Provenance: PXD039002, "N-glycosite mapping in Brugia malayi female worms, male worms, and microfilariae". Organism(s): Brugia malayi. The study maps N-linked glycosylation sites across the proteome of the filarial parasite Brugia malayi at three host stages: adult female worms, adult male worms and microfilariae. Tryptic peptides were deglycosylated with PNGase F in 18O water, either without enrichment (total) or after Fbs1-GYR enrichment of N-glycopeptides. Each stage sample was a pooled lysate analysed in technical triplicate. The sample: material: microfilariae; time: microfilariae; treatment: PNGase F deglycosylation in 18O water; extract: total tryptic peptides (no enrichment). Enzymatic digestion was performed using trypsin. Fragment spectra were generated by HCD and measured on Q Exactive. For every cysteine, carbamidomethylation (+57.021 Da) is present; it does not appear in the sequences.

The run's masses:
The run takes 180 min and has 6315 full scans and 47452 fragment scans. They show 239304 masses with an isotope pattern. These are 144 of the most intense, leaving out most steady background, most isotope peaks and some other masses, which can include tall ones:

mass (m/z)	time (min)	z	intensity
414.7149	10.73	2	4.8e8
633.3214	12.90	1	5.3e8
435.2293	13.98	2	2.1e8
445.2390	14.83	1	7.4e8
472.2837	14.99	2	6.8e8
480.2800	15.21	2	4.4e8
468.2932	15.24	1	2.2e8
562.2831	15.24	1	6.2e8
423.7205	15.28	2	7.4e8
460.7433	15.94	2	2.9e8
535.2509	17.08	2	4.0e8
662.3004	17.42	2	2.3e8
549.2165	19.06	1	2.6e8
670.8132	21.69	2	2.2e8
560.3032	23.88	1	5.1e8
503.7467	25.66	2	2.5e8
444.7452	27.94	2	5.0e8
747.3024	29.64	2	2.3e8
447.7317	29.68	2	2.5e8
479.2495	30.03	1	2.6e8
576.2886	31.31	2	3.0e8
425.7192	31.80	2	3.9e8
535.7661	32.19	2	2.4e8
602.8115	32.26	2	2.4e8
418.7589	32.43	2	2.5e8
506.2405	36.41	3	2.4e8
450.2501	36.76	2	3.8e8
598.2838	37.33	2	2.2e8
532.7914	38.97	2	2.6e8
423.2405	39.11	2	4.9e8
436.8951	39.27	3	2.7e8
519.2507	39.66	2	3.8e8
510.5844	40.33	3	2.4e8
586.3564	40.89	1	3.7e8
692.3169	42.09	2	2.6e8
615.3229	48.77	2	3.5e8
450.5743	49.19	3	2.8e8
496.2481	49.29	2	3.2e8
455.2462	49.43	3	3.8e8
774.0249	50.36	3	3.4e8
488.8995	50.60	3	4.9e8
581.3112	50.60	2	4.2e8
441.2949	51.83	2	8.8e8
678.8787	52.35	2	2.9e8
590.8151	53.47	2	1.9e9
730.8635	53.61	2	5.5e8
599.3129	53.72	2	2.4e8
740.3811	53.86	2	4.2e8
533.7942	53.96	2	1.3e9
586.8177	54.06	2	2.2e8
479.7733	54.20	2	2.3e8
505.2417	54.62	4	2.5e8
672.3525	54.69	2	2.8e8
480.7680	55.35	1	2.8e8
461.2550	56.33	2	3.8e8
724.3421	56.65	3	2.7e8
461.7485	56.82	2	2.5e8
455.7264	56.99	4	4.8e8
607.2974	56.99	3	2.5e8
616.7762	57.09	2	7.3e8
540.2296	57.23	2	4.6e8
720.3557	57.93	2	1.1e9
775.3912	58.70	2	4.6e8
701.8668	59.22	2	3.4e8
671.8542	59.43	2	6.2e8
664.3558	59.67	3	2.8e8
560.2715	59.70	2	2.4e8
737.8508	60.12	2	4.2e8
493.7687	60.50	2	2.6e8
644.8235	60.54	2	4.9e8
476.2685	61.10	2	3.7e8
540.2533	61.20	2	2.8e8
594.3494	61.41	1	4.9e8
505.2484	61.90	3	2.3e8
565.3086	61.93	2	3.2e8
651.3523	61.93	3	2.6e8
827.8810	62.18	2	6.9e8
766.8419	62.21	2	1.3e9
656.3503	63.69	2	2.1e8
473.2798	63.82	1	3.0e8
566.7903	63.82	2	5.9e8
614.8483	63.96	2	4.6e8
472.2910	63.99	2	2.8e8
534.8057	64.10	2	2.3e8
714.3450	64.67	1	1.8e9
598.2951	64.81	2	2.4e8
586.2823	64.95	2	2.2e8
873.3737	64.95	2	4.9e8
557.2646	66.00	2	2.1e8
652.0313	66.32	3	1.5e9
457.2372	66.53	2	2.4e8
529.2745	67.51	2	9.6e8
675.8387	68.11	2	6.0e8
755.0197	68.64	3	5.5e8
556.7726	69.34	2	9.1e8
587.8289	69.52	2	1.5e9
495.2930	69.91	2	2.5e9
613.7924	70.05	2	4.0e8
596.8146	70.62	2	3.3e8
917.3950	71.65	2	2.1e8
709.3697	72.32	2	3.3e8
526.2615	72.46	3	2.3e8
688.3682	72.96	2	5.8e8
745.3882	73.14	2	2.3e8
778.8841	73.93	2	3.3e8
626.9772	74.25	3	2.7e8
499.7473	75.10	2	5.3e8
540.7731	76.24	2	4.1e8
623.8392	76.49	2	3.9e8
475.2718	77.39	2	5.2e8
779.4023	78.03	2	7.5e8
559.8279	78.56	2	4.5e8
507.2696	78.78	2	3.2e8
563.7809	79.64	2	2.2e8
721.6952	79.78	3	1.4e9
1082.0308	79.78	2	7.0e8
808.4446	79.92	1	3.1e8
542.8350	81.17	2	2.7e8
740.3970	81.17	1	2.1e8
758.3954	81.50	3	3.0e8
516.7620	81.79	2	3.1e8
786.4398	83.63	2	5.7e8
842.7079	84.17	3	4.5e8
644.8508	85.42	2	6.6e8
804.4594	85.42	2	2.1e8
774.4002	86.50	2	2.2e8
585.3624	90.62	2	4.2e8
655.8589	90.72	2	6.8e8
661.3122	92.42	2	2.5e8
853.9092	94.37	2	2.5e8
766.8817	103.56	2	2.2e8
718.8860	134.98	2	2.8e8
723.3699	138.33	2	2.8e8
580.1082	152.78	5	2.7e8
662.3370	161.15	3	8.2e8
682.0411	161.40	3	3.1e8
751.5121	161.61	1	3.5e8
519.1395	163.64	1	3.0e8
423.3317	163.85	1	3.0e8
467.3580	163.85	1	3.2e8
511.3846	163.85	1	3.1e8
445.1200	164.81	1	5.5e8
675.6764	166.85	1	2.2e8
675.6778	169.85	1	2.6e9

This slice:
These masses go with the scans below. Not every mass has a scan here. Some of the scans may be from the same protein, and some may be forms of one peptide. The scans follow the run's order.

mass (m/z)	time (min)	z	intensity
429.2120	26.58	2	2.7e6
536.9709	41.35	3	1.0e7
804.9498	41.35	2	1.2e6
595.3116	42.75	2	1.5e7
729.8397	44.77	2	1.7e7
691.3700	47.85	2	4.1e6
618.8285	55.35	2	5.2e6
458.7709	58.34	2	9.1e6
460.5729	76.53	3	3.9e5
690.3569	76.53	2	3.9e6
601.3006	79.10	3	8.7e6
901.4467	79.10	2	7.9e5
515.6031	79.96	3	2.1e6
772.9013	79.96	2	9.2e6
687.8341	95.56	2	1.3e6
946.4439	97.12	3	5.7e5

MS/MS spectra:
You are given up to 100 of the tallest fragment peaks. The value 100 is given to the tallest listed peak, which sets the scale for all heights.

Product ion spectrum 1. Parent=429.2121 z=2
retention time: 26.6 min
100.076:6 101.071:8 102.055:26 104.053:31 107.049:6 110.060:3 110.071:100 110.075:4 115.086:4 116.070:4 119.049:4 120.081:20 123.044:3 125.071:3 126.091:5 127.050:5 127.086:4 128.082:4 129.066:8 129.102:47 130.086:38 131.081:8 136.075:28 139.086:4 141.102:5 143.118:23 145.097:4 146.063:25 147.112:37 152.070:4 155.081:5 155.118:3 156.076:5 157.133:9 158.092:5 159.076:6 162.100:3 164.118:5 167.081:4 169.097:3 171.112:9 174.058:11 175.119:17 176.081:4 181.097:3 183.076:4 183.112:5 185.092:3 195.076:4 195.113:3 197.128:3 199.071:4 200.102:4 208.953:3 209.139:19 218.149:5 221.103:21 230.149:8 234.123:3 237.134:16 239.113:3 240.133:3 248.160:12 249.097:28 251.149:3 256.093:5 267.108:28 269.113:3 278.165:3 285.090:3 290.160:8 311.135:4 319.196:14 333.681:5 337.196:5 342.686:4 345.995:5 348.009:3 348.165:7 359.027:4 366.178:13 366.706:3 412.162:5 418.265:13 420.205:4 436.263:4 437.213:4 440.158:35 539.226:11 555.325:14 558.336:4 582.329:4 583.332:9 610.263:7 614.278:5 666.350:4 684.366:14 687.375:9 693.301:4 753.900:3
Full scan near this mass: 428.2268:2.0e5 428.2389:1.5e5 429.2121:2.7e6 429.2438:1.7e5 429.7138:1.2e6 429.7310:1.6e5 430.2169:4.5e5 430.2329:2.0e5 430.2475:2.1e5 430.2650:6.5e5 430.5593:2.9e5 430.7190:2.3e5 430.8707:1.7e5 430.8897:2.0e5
Plausible peptides: {"(+42.01)-MEHVATK": "near certain"}
Peak identities:
* 147.11 = y1
* 248.16 = y2
* 319.20 = y3
* 418.27 = y4
* 555.33 = y5
* 278.17 = y5(2+)
* 684.37 = y6
* 342.69 = y6(2+)
* 174.06 = b1
* 440.16 = b3
* 539.23 = b4
* 610.26 = b5
* 129.10 = y1-H2O
* 130.09 = y1-NH3
* 230.15 = y2-H2O
* 666.35 = y6-H2O
* 333.68 = y6-H2O(2+)
* 285.09 = b2-H2O
* 693.30 = b6-H2O
* 146.06 = a1
* 412.16 = a3
* 420.21 = precursor-H2O(2+)
* 143.12 = int VA-CO
* 171.11 = int VA
* 209.14 = int HV-CO
* 237.13 = int HV
* 239.11 = int EH-CO
* 249.10 = int EH-H2O
* 267.11 = int EH
* 348.17 = int EHV-H2O
* 366.18 = int EHV
* 437.21 = int EHVA
* 102.06 = imm(E)
* 104.05 = imm(M)
* 110.07 = imm(H)

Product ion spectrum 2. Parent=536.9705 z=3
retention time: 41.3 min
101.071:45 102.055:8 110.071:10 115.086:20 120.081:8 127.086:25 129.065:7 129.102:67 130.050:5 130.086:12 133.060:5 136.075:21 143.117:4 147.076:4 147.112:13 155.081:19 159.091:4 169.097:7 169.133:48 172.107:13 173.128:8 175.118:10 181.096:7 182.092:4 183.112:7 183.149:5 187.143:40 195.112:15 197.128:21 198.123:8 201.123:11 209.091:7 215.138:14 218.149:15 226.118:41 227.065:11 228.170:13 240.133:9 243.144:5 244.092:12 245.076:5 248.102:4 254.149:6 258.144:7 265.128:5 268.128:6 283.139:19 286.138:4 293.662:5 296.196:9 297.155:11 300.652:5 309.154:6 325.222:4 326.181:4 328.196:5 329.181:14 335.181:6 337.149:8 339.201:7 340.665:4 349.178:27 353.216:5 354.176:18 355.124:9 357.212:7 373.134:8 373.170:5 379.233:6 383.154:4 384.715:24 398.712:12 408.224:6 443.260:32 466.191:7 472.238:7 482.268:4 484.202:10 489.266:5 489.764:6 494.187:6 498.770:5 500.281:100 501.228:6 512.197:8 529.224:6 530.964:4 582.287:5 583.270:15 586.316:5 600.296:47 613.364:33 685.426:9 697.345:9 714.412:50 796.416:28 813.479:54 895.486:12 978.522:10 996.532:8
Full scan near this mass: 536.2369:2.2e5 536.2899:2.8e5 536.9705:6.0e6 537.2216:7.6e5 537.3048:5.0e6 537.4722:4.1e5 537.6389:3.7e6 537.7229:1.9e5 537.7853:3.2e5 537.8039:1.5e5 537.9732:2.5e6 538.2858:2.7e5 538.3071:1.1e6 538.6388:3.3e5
Plausible peptides: {"VKEDQPVVTLGPQAK": "near certain"}
Peak identities:
* 147.11 = y1
* 218.15 = y2
* 443.26 = y4
* 500.28 = y5
* 613.36 = y6
* 714.41 = y7
* 813.48 = y8
* 228.17 = b2
* 357.21 = b3
* 472.24 = b4
* 600.30 = b5
* 300.65 = b5(2+)
* 697.35 = b6
* 349.18 = b6(2+)
* 796.42 = b7
* 398.71 = b7(2+)
* 895.49 = b8
* 996.53 = b9
* 498.77 = b9(2+)
* 129.10 = y1-H2O
* 130.09 = y1-NH3
* 201.12 = y2-NH3
* 328.20 = y3-H2O
* 329.18 = y3-NH3
* 339.20 = b3-H2O
* 582.29 = b5-H2O
* 583.27 = b5-NH3
* 340.67 = b6-NH3(2+)
* 978.52 = b9-H2O
* 489.76 = b9-H2O(2+)
* 530.96 = precursor-H2O(3+)
* 127.09 = int GP-CO
* 155.08 = int GP
* 169.13 = int PV-CO
* 187.14 = int TL-CO
* 197.13 = int PV
* 198.12 = int QP-CO
* 215.14 = int TL
* 226.12 = int QP
* 227.07 = int ED-H2O
* 240.13 = int KE-H2O
* 244.09 = int DQ
* 245.08 = int ED
* 258.14 = int KE
* 283.14 = int GPQ
* 296.20 = int PVV
* 297.16 = int PQA
* 354.18 = int GPQA
* 355.12 = int EDQ-H2O
* 373.13 = int EDQ
* 373.17 = int KED
* 501.23 = int KEDQ
* 101.07 = imm(Q)
* 102.06 = imm(E)

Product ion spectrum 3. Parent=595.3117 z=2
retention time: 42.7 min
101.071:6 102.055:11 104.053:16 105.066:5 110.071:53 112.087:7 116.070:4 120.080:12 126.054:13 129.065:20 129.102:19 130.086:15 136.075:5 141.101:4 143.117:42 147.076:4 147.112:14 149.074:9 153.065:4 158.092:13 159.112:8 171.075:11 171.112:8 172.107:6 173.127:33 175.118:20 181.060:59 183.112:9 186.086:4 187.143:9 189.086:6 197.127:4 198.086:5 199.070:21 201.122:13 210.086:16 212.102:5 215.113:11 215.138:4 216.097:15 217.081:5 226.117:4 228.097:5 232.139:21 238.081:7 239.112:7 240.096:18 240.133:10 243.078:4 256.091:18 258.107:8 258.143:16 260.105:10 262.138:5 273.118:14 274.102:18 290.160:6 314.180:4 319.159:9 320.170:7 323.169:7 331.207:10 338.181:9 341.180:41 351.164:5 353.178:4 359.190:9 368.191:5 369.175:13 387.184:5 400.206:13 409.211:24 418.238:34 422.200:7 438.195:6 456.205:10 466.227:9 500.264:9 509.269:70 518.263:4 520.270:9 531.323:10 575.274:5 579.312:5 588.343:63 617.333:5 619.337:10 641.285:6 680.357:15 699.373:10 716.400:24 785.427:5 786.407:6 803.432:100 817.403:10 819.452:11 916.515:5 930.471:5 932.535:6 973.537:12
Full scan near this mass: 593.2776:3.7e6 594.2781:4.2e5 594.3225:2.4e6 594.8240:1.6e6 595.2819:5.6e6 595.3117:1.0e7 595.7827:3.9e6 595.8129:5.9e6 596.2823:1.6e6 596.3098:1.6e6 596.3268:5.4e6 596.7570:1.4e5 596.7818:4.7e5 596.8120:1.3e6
Plausible peptides: {"ESGISQGLSVGR": "near certain"}
Peak identities:
* 175.12 = y1
* 232.14 = y2
* 331.21 = y3
* 418.24 = y4
* 531.32 = y5
* 588.34 = y6
* 716.40 = y7
* 803.43 = y8
* 916.52 = y9
* 973.54 = y10
* 217.08 = b2
* 274.10 = b3
* 387.18 = b4
* 158.09 = y1-NH3
* 215.11 = y2-NH3
* 314.18 = y3-NH3
* 699.37 = y7-NH3
* 785.43 = y8-H2O
* 786.41 = y8-NH3
* 199.07 = b2-H2O
* 256.09 = b3-H2O
* 369.18 = b4-H2O
* 456.21 = b5-H2O
* 641.29 = b7-H2O
* 102.06 = a1
* 189.09 = a2
* 359.19 = a4
* 240.13 = int SGI-H2O
* 258.14 = int SGI
* 273.12 = int SQG
* 101.07 = imm(Q)
* 112.09 = imm(R-NH3)

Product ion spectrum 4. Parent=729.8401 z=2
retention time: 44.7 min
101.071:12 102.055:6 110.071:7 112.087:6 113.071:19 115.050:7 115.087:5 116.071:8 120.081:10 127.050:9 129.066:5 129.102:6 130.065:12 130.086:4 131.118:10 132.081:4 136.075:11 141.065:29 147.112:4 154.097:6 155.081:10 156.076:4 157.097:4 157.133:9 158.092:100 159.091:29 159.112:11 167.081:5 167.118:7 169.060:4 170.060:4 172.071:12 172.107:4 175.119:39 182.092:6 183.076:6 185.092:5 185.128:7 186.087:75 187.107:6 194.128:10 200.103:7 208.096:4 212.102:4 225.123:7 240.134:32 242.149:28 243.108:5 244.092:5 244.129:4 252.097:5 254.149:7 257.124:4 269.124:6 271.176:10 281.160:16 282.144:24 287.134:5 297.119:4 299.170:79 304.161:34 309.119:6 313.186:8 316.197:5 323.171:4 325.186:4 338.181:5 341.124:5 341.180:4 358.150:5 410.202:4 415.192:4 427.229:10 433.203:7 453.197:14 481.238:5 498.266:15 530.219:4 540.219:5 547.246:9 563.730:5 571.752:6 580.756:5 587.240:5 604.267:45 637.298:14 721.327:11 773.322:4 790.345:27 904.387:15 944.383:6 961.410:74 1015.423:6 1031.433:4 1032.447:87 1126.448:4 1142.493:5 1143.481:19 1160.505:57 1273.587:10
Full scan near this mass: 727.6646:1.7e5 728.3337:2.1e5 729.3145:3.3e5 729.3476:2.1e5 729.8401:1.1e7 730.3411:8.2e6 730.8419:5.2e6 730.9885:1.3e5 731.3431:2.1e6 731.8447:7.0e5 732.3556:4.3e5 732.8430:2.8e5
Plausible peptides: {"NALQAGNWGNEER": "near certain"}
Peak identities:
* 175.12 = y1
* 304.16 = y2
* 433.20 = y3
* 547.25 = y4
* 604.27 = y5
* 790.35 = y6
* 904.39 = y7
* 961.41 = y8
* 1032.45 = y9
* 1160.51 = y10
* 580.76 = y10(2+)
* 1273.59 = y11
* 637.30 = y11(2+)
* 186.09 = b2
* 299.17 = b3
* 427.23 = b4
* 498.27 = b5
* 287.13 = y2-NH3
* 415.19 = y3-H2O
* 530.22 = y4-NH3
* 587.24 = y5-NH3
* 773.32 = y6-NH3
* 944.38 = y8-NH3
* 1015.42 = y9-NH3
* 1142.49 = y10-H2O
* 1143.48 = y10-NH3
* 571.75 = y10-H2O(2+)
* 169.06 = b2-NH3
* 281.16 = b3-H2O
* 282.14 = b3-NH3
* 410.20 = b4-NH3
* 481.24 = b5-NH3
* 158.09 = a2
* 271.18 = a3
* 721.33 = precursor-NH3(2+)
* 129.07 = int AG
* 157.13 = int AL-CO
* 172.07 = int GN
* 172.11 = int QA-CO
* 185.13 = int AL
* 200.10 = int QA
* 242.15 = int LQ
* 243.11 = int AGN
* 244.09 = int NE
* 257.12 = int QAG
* 313.19 = int ALQ
* 358.15 = int GNW
* 101.07 = imm(Q)
* 102.06 = imm(E)
* 112.09 = imm(R-NH3)
* 159.09 = imm(W)

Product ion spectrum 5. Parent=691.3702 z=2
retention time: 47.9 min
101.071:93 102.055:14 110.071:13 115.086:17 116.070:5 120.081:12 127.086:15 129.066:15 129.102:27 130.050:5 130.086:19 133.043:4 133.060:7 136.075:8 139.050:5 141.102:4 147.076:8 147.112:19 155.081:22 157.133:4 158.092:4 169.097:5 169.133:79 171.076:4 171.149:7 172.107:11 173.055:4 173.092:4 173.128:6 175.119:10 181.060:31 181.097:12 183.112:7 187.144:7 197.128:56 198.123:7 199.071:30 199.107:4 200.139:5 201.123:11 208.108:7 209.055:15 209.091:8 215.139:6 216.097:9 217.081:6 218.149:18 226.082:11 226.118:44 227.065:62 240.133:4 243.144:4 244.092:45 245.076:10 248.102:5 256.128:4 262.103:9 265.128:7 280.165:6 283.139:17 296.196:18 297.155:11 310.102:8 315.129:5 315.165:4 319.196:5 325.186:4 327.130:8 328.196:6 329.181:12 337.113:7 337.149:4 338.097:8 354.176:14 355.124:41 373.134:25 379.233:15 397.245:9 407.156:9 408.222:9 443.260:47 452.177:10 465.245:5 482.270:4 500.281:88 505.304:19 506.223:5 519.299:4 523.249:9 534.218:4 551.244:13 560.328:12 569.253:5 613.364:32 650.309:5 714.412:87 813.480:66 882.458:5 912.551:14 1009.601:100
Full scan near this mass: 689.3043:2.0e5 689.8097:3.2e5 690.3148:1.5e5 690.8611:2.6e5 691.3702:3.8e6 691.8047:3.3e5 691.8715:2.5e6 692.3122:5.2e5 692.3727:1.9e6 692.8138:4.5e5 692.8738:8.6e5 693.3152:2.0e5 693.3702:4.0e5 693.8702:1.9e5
Compared with scan 2, this peptide measures about 227.16 Da lighter. Recurring here: that scan's y1, y2, y4, y5, y6, y7 and y8. Moved by the same mass: that scan's b4 to 245.08 (b2 here), b5 to 373.13 (b3 here), b7 to 569.25 (b5 here).
Plausible peptides: {"EDQPVVTLGPQAK": "near certain"}
Peak identities:
* 147.11 = y1
* 218.15 = y2
* 443.26 = y4
* 500.28 = y5
* 613.36 = y6
* 714.41 = y7
* 813.48 = y8
* 912.55 = y9
* 1009.60 = y10
* 505.30 = y10(2+)
* 245.08 = b2
* 373.13 = b3
* 569.25 = b5
* 882.46 = b8
* 129.10 = y1-H2O
* 130.09 = y1-NH3
* 200.14 = y2-H2O
* 201.12 = y2-NH3
* 328.20 = y3-H2O
* 329.18 = y3-NH3
* 560.33 = y11-H2O(2+)
* 227.07 = b2-H2O
* 355.12 = b3-H2O
* 452.18 = b4-H2O
* 551.24 = b5-H2O
* 650.31 = b6-H2O
* 102.06 = a1
* 217.08 = a2
* 127.09 = int GP-CO
* 155.08 = int GP
* 169.13 = int PV-CO
* 187.14 = int TL-CO
* 197.13 = int PV
* 198.12 = int QP-CO
* 215.14 = int TL
* 216.10 = int DQ-CO
* 226.12 = int QP
* 244.09 = int DQ
* 283.14 = int GPQ
* 296.20 = int PVV
* 297.16 = int PQA
* 325.19 = int QPV
* 354.18 = int GPQA
* 397.25 = int PVVT
* 101.07 = imm(Q)

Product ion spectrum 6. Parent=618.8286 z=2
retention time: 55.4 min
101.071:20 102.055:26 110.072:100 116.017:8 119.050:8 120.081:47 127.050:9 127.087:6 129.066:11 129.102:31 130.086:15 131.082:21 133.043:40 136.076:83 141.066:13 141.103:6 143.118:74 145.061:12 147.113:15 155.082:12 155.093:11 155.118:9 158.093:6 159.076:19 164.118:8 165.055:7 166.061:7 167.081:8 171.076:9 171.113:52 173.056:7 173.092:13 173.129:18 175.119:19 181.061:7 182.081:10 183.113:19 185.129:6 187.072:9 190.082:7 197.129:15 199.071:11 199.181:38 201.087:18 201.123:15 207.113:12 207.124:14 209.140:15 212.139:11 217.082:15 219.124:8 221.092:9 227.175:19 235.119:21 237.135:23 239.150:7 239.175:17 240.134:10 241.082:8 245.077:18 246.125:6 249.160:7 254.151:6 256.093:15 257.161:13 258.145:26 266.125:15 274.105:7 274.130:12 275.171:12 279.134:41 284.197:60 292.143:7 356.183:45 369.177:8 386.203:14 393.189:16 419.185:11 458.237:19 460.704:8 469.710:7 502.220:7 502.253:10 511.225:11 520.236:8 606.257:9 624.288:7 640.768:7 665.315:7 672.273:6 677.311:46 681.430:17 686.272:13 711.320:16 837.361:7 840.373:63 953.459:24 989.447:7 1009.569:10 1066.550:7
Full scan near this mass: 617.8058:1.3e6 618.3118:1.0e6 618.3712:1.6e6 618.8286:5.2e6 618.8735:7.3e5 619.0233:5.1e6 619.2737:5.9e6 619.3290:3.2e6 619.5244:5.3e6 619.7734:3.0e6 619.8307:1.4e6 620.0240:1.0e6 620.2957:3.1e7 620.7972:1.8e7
Plausible peptides: {"GILLYGTDEQK": "near certain"}
Peak identities:
* 147.11 = y1
* 275.17 = y2
* 677.31 = y6
* 840.37 = y7
* 953.46 = y8
* 1066.55 = y9
* 171.11 = b2
* 284.20 = b3
* 129.10 = y1-H2O
* 130.09 = y1-NH3
* 257.16 = y2-H2O
* 258.15 = y2-NH3
* 386.20 = y3-H2O
* 502.22 = y4-NH3
* 143.12 = a2
* 256.09 = int GTD-H2O
* 274.11 = int GTD
* 101.07 = imm(Q)
* 102.06 = imm(E)
* 136.08 = imm(Y)

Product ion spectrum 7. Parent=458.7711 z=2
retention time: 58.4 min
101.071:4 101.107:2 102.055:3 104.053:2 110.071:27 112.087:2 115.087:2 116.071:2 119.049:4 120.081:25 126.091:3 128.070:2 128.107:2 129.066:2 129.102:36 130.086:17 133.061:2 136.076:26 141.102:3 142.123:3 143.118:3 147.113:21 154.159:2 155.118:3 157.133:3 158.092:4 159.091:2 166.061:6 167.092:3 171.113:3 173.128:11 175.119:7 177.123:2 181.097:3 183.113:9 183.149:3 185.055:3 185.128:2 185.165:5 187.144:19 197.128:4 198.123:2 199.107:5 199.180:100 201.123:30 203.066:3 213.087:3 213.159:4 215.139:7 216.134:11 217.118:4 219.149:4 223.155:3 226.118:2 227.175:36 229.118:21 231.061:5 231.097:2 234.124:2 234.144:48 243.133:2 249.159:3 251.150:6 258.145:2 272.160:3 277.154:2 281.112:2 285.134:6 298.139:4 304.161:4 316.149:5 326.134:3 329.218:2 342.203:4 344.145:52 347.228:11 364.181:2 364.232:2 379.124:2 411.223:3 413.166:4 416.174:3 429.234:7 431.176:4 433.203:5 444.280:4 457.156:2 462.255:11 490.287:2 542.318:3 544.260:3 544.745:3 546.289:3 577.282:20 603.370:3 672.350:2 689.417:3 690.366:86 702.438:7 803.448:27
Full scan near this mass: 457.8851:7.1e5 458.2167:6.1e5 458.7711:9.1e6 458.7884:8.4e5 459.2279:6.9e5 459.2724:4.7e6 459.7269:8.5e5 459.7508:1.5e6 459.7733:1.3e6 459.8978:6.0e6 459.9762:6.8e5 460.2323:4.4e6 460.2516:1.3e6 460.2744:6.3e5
Plausible peptides: {"ILLDDISK": "near certain"}
Peak identities:
* 147.11 = y1
* 234.14 = y2
* 347.23 = y3
* 462.26 = y4
* 577.28 = y5
* 690.37 = y6
* 803.45 = y7
* 227.18 = b2
* 129.10 = y1-H2O
* 130.09 = y1-NH3
* 216.13 = y2-H2O
* 217.12 = y2-NH3
* 329.22 = y3-H2O
* 672.35 = y6-H2O
* 199.18 = a2
* 173.13 = int IS-CO
* 183.11 = int IS-H2O
* 201.12 = int IS
* 203.07 = int DD-CO
* 229.12 = int LD
* 231.06 = int DD
* 298.14 = int DIS-H2O
* 316.15 = int DIS
* 342.20 = int LLD
* 344.15 = int LDD
* 431.18 = int DDIS
* 101.11 = imm(K)

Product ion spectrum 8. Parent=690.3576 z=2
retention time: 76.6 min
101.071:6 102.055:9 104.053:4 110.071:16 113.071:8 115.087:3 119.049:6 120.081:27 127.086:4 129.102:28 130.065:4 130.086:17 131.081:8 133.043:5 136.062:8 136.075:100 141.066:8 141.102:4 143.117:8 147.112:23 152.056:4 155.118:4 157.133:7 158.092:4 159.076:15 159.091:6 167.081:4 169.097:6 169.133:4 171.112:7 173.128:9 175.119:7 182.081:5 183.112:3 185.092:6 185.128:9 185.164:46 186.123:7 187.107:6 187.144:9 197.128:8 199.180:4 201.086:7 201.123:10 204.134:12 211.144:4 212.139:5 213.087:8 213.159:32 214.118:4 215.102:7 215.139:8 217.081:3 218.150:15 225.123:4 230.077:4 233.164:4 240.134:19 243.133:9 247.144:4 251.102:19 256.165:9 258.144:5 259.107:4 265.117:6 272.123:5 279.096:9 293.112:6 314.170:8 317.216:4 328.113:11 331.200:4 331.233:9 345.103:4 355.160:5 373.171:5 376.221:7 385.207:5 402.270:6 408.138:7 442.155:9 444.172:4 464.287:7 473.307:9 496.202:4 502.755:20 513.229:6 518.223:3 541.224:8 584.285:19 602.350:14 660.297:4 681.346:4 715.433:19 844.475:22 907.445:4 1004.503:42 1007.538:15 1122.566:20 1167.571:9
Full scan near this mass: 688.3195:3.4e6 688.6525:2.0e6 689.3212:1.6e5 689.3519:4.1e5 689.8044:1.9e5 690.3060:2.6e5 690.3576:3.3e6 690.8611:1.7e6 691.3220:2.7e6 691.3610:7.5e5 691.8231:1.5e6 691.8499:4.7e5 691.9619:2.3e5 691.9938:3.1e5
Plausible peptides: {"GTVDYELEAALAK": "near certain"}
Peak identities:
* 147.11 = y1
* 218.15 = y2
* 331.23 = y3
* 402.27 = y4
* 473.31 = y5
* 602.35 = y6
* 715.43 = y7
* 844.48 = y8
* 1007.54 = y9
* 1122.57 = y10
* 159.08 = b2
* 258.14 = b3
* 373.17 = b4
* 129.10 = y1-H2O
* 130.09 = y1-NH3
* 201.12 = y2-NH3
* 141.07 = b2-H2O
* 240.13 = b3-H2O
* 355.16 = b4-H2O
* 518.22 = b5-H2O
* 131.08 = a2
* 681.35 = precursor-H2O(2+)
* 256.17 = int AAL
* 272.12 = int EAA
* 314.17 = int LEA
* 385.21 = int LEAA
* 408.14 = int DYE
* 102.06 = imm(E)
* 136.08 = imm(Y)

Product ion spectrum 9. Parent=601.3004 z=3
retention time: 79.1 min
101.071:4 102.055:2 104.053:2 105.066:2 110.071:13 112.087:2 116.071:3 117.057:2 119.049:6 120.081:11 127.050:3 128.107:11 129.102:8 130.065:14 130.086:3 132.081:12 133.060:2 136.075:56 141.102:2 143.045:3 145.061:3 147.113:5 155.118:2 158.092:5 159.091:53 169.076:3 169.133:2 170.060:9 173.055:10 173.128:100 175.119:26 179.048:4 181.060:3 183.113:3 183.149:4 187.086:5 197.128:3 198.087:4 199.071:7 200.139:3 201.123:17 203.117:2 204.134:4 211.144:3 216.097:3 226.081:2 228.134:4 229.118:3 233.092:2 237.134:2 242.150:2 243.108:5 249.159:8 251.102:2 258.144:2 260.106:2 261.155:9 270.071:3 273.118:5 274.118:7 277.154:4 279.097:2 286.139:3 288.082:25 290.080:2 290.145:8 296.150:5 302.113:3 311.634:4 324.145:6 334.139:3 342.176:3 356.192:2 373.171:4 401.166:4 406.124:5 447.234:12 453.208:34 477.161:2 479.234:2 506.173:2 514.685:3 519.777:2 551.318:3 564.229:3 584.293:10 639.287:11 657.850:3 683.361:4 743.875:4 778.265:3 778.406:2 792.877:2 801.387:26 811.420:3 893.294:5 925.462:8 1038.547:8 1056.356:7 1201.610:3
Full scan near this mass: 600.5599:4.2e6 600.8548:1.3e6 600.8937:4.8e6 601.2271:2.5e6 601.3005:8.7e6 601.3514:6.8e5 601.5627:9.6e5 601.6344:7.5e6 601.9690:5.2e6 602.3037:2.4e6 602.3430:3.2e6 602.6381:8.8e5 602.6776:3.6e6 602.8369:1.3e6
Plausible peptides: {"SIDGDLYLNQVHWGGK": "near certain"}
Peak identities:
* 147.11 = y1
* 204.13 = y2
* 261.16 = y3
* 447.23 = y4
* 584.29 = y5
* 683.36 = y6
* 811.42 = y7
* 925.46 = y8
* 1038.55 = y9
* 519.78 = y9(2+)
* 1201.61 = y10
* 657.85 = y11(2+)
* 743.88 = y13(2+)
* 801.39 = y14(2+)
* 201.12 = b2
* 373.17 = b4
* 129.10 = y1-H2O
* 130.09 = y1-NH3
* 792.88 = y14-NH3(2+)
* 183.11 = b2-H2O
* 173.13 = a2
* 145.06 = int DG-CO
* 173.06 = int DG
* 200.14 = int LN-CO
* 228.13 = int LN
* 229.12 = int ID
* 237.13 = int VH
* 243.11 = int NQ
* 249.16 = int LY-CO
* 277.15 = int LY
* 286.14 = int IDG
* 288.08 = int DGD
* 296.15 = int HW-CO
* 324.15 = int HW
* 342.18 = int NQV
* 356.19 = int LNQ
* 401.17 = int IDGD
* 479.23 = int NQVH
* 101.07 = imm(Q)
* 110.07 = imm(H)
* 136.08 = imm(Y)
* 159.09 = imm(W)

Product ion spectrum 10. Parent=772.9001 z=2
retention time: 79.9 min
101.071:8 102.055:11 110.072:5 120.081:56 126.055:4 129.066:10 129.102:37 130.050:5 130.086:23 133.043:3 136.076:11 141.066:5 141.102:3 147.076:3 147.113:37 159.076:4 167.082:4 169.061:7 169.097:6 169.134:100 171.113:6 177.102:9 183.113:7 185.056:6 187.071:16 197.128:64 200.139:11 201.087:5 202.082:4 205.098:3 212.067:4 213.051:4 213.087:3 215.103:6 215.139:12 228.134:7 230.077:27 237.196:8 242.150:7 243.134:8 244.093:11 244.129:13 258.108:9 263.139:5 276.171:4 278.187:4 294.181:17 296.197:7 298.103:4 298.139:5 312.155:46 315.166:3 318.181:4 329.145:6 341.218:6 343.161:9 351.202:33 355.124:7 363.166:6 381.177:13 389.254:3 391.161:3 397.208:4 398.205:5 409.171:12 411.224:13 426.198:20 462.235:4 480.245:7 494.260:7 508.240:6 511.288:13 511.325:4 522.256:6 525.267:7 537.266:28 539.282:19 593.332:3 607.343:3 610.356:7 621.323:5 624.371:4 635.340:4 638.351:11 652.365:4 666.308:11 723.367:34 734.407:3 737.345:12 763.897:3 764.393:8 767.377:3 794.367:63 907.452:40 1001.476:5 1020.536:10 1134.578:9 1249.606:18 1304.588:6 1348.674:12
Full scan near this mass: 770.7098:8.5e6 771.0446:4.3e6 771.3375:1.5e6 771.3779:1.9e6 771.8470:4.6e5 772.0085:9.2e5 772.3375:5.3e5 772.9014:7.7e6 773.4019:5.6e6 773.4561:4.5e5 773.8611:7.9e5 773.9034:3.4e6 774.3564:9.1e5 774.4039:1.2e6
Plausible peptides: {"VPVDNLLGAEGEGFK": "near certain"}
Peak identities:
* 147.11 = y1
* 294.18 = y2
* 351.20 = y3
* 480.25 = y4
* 537.27 = y5
* 666.31 = y6
* 737.35 = y7
* 794.37 = y8
* 907.45 = y9
* 1020.54 = y10
* 1134.58 = y11
* 1249.61 = y12
* 1348.67 = y13
* 723.37 = y14(2+)
* 197.13 = b2
* 296.20 = b3
* 411.22 = b4
* 525.27 = b5
* 638.35 = b6
* 129.10 = y1-H2O
* 130.09 = y1-NH3
* 276.17 = y2-H2O
* 462.24 = y4-H2O
* 278.19 = b3-H2O
* 508.24 = b5-NH3
* 621.32 = b6-NH3
* 734.41 = b7-NH3
* 169.13 = a2
* 610.36 = a6
* 763.90 = precursor-H2O(2+)
* 764.39 = precursor-NH3(2+)
* 101.07 = int GA-CO
* 129.07 = int GA
* 159.08 = int EG-CO
* 169.06 = int EG-H2O
* 171.11 = int LG
* 177.10 = int GF-CO
* 187.07 = int EG
* 200.14 = int NL-CO
* 201.09 = int AE
* 202.08 = int DN-CO
* 205.10 = int GF
* 215.10 = int VD
* 228.13 = int NL
* 230.08 = int DN
* 242.15 = int LGA
* 244.09 = int GEG
* 258.11 = int GAE
* 312.16 = int PVD
* 329.15 = int VDN
* 341.22 = int NLL
* 343.16 = int DNL
* 391.16 = int GEGF
* 426.20 = int PVDN
* 539.28 = int PVDNL
* 652.37 = int PVDNLL
* 102.06 = imm(E)
* 120.08 = imm(F)

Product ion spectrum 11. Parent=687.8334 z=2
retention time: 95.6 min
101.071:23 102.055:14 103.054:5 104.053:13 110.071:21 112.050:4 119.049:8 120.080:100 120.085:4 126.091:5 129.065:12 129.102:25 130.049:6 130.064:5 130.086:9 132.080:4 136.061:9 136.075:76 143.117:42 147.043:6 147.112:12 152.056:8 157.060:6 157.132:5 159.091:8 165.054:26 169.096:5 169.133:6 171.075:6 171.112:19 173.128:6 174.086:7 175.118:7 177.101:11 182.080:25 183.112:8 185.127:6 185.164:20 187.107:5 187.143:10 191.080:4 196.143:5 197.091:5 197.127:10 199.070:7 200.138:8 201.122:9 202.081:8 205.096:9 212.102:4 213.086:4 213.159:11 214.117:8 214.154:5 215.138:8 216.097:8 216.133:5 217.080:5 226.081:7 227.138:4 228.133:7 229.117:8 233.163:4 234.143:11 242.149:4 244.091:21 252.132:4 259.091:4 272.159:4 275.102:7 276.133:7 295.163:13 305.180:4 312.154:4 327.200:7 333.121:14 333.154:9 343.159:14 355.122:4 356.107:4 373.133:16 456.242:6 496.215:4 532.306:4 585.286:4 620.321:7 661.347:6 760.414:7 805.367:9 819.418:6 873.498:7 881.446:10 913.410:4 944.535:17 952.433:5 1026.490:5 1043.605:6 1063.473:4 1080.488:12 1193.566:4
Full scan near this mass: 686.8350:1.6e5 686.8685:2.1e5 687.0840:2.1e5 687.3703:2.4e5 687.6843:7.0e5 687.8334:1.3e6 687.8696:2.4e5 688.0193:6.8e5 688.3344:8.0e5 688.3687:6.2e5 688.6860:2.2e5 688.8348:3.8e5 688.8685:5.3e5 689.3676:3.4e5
Plausible peptides: {"IVNEEYGFQIY": "very likely"}
Peak identities:
* 182.08 = y1
* 295.16 = y2
* 213.16 = b2
* 327.20 = b3
* 456.24 = b4
* 585.29 = b5
* 805.37 = b7
* 952.43 = b8
* 1080.49 = b9
* 1193.57 = b10
* 1063.47 = b9-NH3
* 185.16 = a2
* 333.15 = int GFQ
* 343.16 = int VNE
* 355.12 = int NEE-H2O
* 373.13 = int NEE
* 496.22 = int YGFQ
* 101.07 = imm(Q)
* 102.06 = imm(E)
* 120.08 = imm(F)
* 136.08 = imm(Y)

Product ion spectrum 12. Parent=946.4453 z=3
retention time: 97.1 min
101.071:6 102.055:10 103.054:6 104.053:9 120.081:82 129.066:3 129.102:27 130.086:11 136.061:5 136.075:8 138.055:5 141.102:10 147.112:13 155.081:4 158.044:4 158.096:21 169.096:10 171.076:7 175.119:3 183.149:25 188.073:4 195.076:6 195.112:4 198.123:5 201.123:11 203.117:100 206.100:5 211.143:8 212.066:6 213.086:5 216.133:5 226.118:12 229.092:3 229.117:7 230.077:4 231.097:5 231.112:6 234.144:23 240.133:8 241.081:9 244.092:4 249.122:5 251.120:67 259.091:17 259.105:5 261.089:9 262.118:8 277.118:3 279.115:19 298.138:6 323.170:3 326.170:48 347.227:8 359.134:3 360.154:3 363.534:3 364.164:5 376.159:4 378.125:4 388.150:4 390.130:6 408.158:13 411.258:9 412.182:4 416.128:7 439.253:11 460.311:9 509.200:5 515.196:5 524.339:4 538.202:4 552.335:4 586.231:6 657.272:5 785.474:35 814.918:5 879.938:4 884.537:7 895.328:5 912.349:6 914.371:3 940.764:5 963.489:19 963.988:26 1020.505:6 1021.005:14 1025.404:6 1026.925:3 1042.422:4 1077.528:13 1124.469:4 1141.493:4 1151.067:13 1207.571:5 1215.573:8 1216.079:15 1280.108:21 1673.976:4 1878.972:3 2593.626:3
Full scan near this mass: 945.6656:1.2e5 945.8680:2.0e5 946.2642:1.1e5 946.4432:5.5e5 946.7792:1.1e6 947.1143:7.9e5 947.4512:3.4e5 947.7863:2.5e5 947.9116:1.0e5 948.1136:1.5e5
Plausible peptides: {"FMEEFNNPAENDEKEEVPIDILSK": "near certain"}
Peak identities:
* 147.11 = y1
* 234.14 = y2
* 347.23 = y3
* 460.31 = y4
* 785.47 = y7
* 884.54 = y8
* 814.92 = y14(2+)
* 963.49 = y17(2+)
* 1020.51 = y18(2+)
* 1077.53 = y19(2+)
* 1151.07 = y20(2+)
* 1215.57 = y21(2+)
* 1280.11 = y22(2+)
* 279.12 = b2
* 408.16 = b3
* 912.35 = b7
* 1026.93 = b17(2+)
* 129.10 = y1-H2O
* 130.09 = y1-NH3
* 216.13 = y2-H2O
* 895.33 = b7-NH3
* 251.12 = a2
* 940.76 = precursor-NH3(3+)
* 298.14 = int PAE
* 326.17 = int EVP
* 376.16 = int FNN
* 390.13 = int MEE
* 412.18 = int NPAE
* 439.25 = int EVPI
* 552.34 = int PIDIL
* 102.06 = imm(E)
* 104.05 = imm(M)
* 120.08 = imm(F)
* 963.99 = y17(2+) iso1
* 1021.01 = y18(2+) iso1
* 1216.08 = y21(2+) iso1

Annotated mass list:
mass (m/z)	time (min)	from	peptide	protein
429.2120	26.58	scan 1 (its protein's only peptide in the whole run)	(+42.01)-MEHVATK	Uncharacterized protein (A0A4E9FAQ0) (rests on one peptide)
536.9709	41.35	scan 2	VKEDQPVVTLGPQAK	bma-rps-14
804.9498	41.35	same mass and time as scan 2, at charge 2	VKEDQPVVTLGPQAK	bma-rps-14
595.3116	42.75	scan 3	ESGISQGLSVGR	bma-lec-1
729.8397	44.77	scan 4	NALQAGNWGNEER	bma-lec-1
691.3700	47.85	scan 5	EDQPVVTLGPQAK	bma-rps-14
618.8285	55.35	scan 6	GILLYGTDEQK	Bma-acdh-12
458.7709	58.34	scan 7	ILLDDISK	Bma-acdh-12
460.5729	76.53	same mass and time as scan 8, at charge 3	GTVDYELEAALAK	Bma-acdh-12
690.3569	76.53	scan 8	GTVDYELEAALAK	Bma-acdh-12
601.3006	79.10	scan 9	SIDGDLYLNQVHWGGK	bma-lec-1
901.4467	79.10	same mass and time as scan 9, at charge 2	SIDGDLYLNQVHWGGK	bma-lec-1
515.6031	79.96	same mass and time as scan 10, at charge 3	VPVDNLLGAEGEGFK	Bma-acdh-12
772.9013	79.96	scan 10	VPVDNLLGAEGEGFK	Bma-acdh-12
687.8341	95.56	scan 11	IVNEEYGFQIY	bma-lec-1
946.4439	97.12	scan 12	FMEEFNNPAENDEKEEVPIDILSK	Bma-acdh-12

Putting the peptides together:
- Scans 2 and 5: 2 peptides of Ribosomal protein S14 (bma-rps-14, A0A1S0QIB0). These scans cover residues 8-22 of its 151 residues.
- Scans 3, 4, 9 and 11: 4 peptides of Galectin (bma-lec-1, A0A0K0JMF7). These scans cover residues 129-144, 151-162, 204-216 and 232-242 of its 277 residues.
- Scans 6, 7, 8, 10 and 12: 5 peptides of Very long-chain specific acyl-CoA dehydrogenase, mitochondrial (Bma-acdh-12, A0A4E9FBV0). These scans cover residues 86-109, 162-172, 290-304, 380-392 and 575-582 of its 611 residues.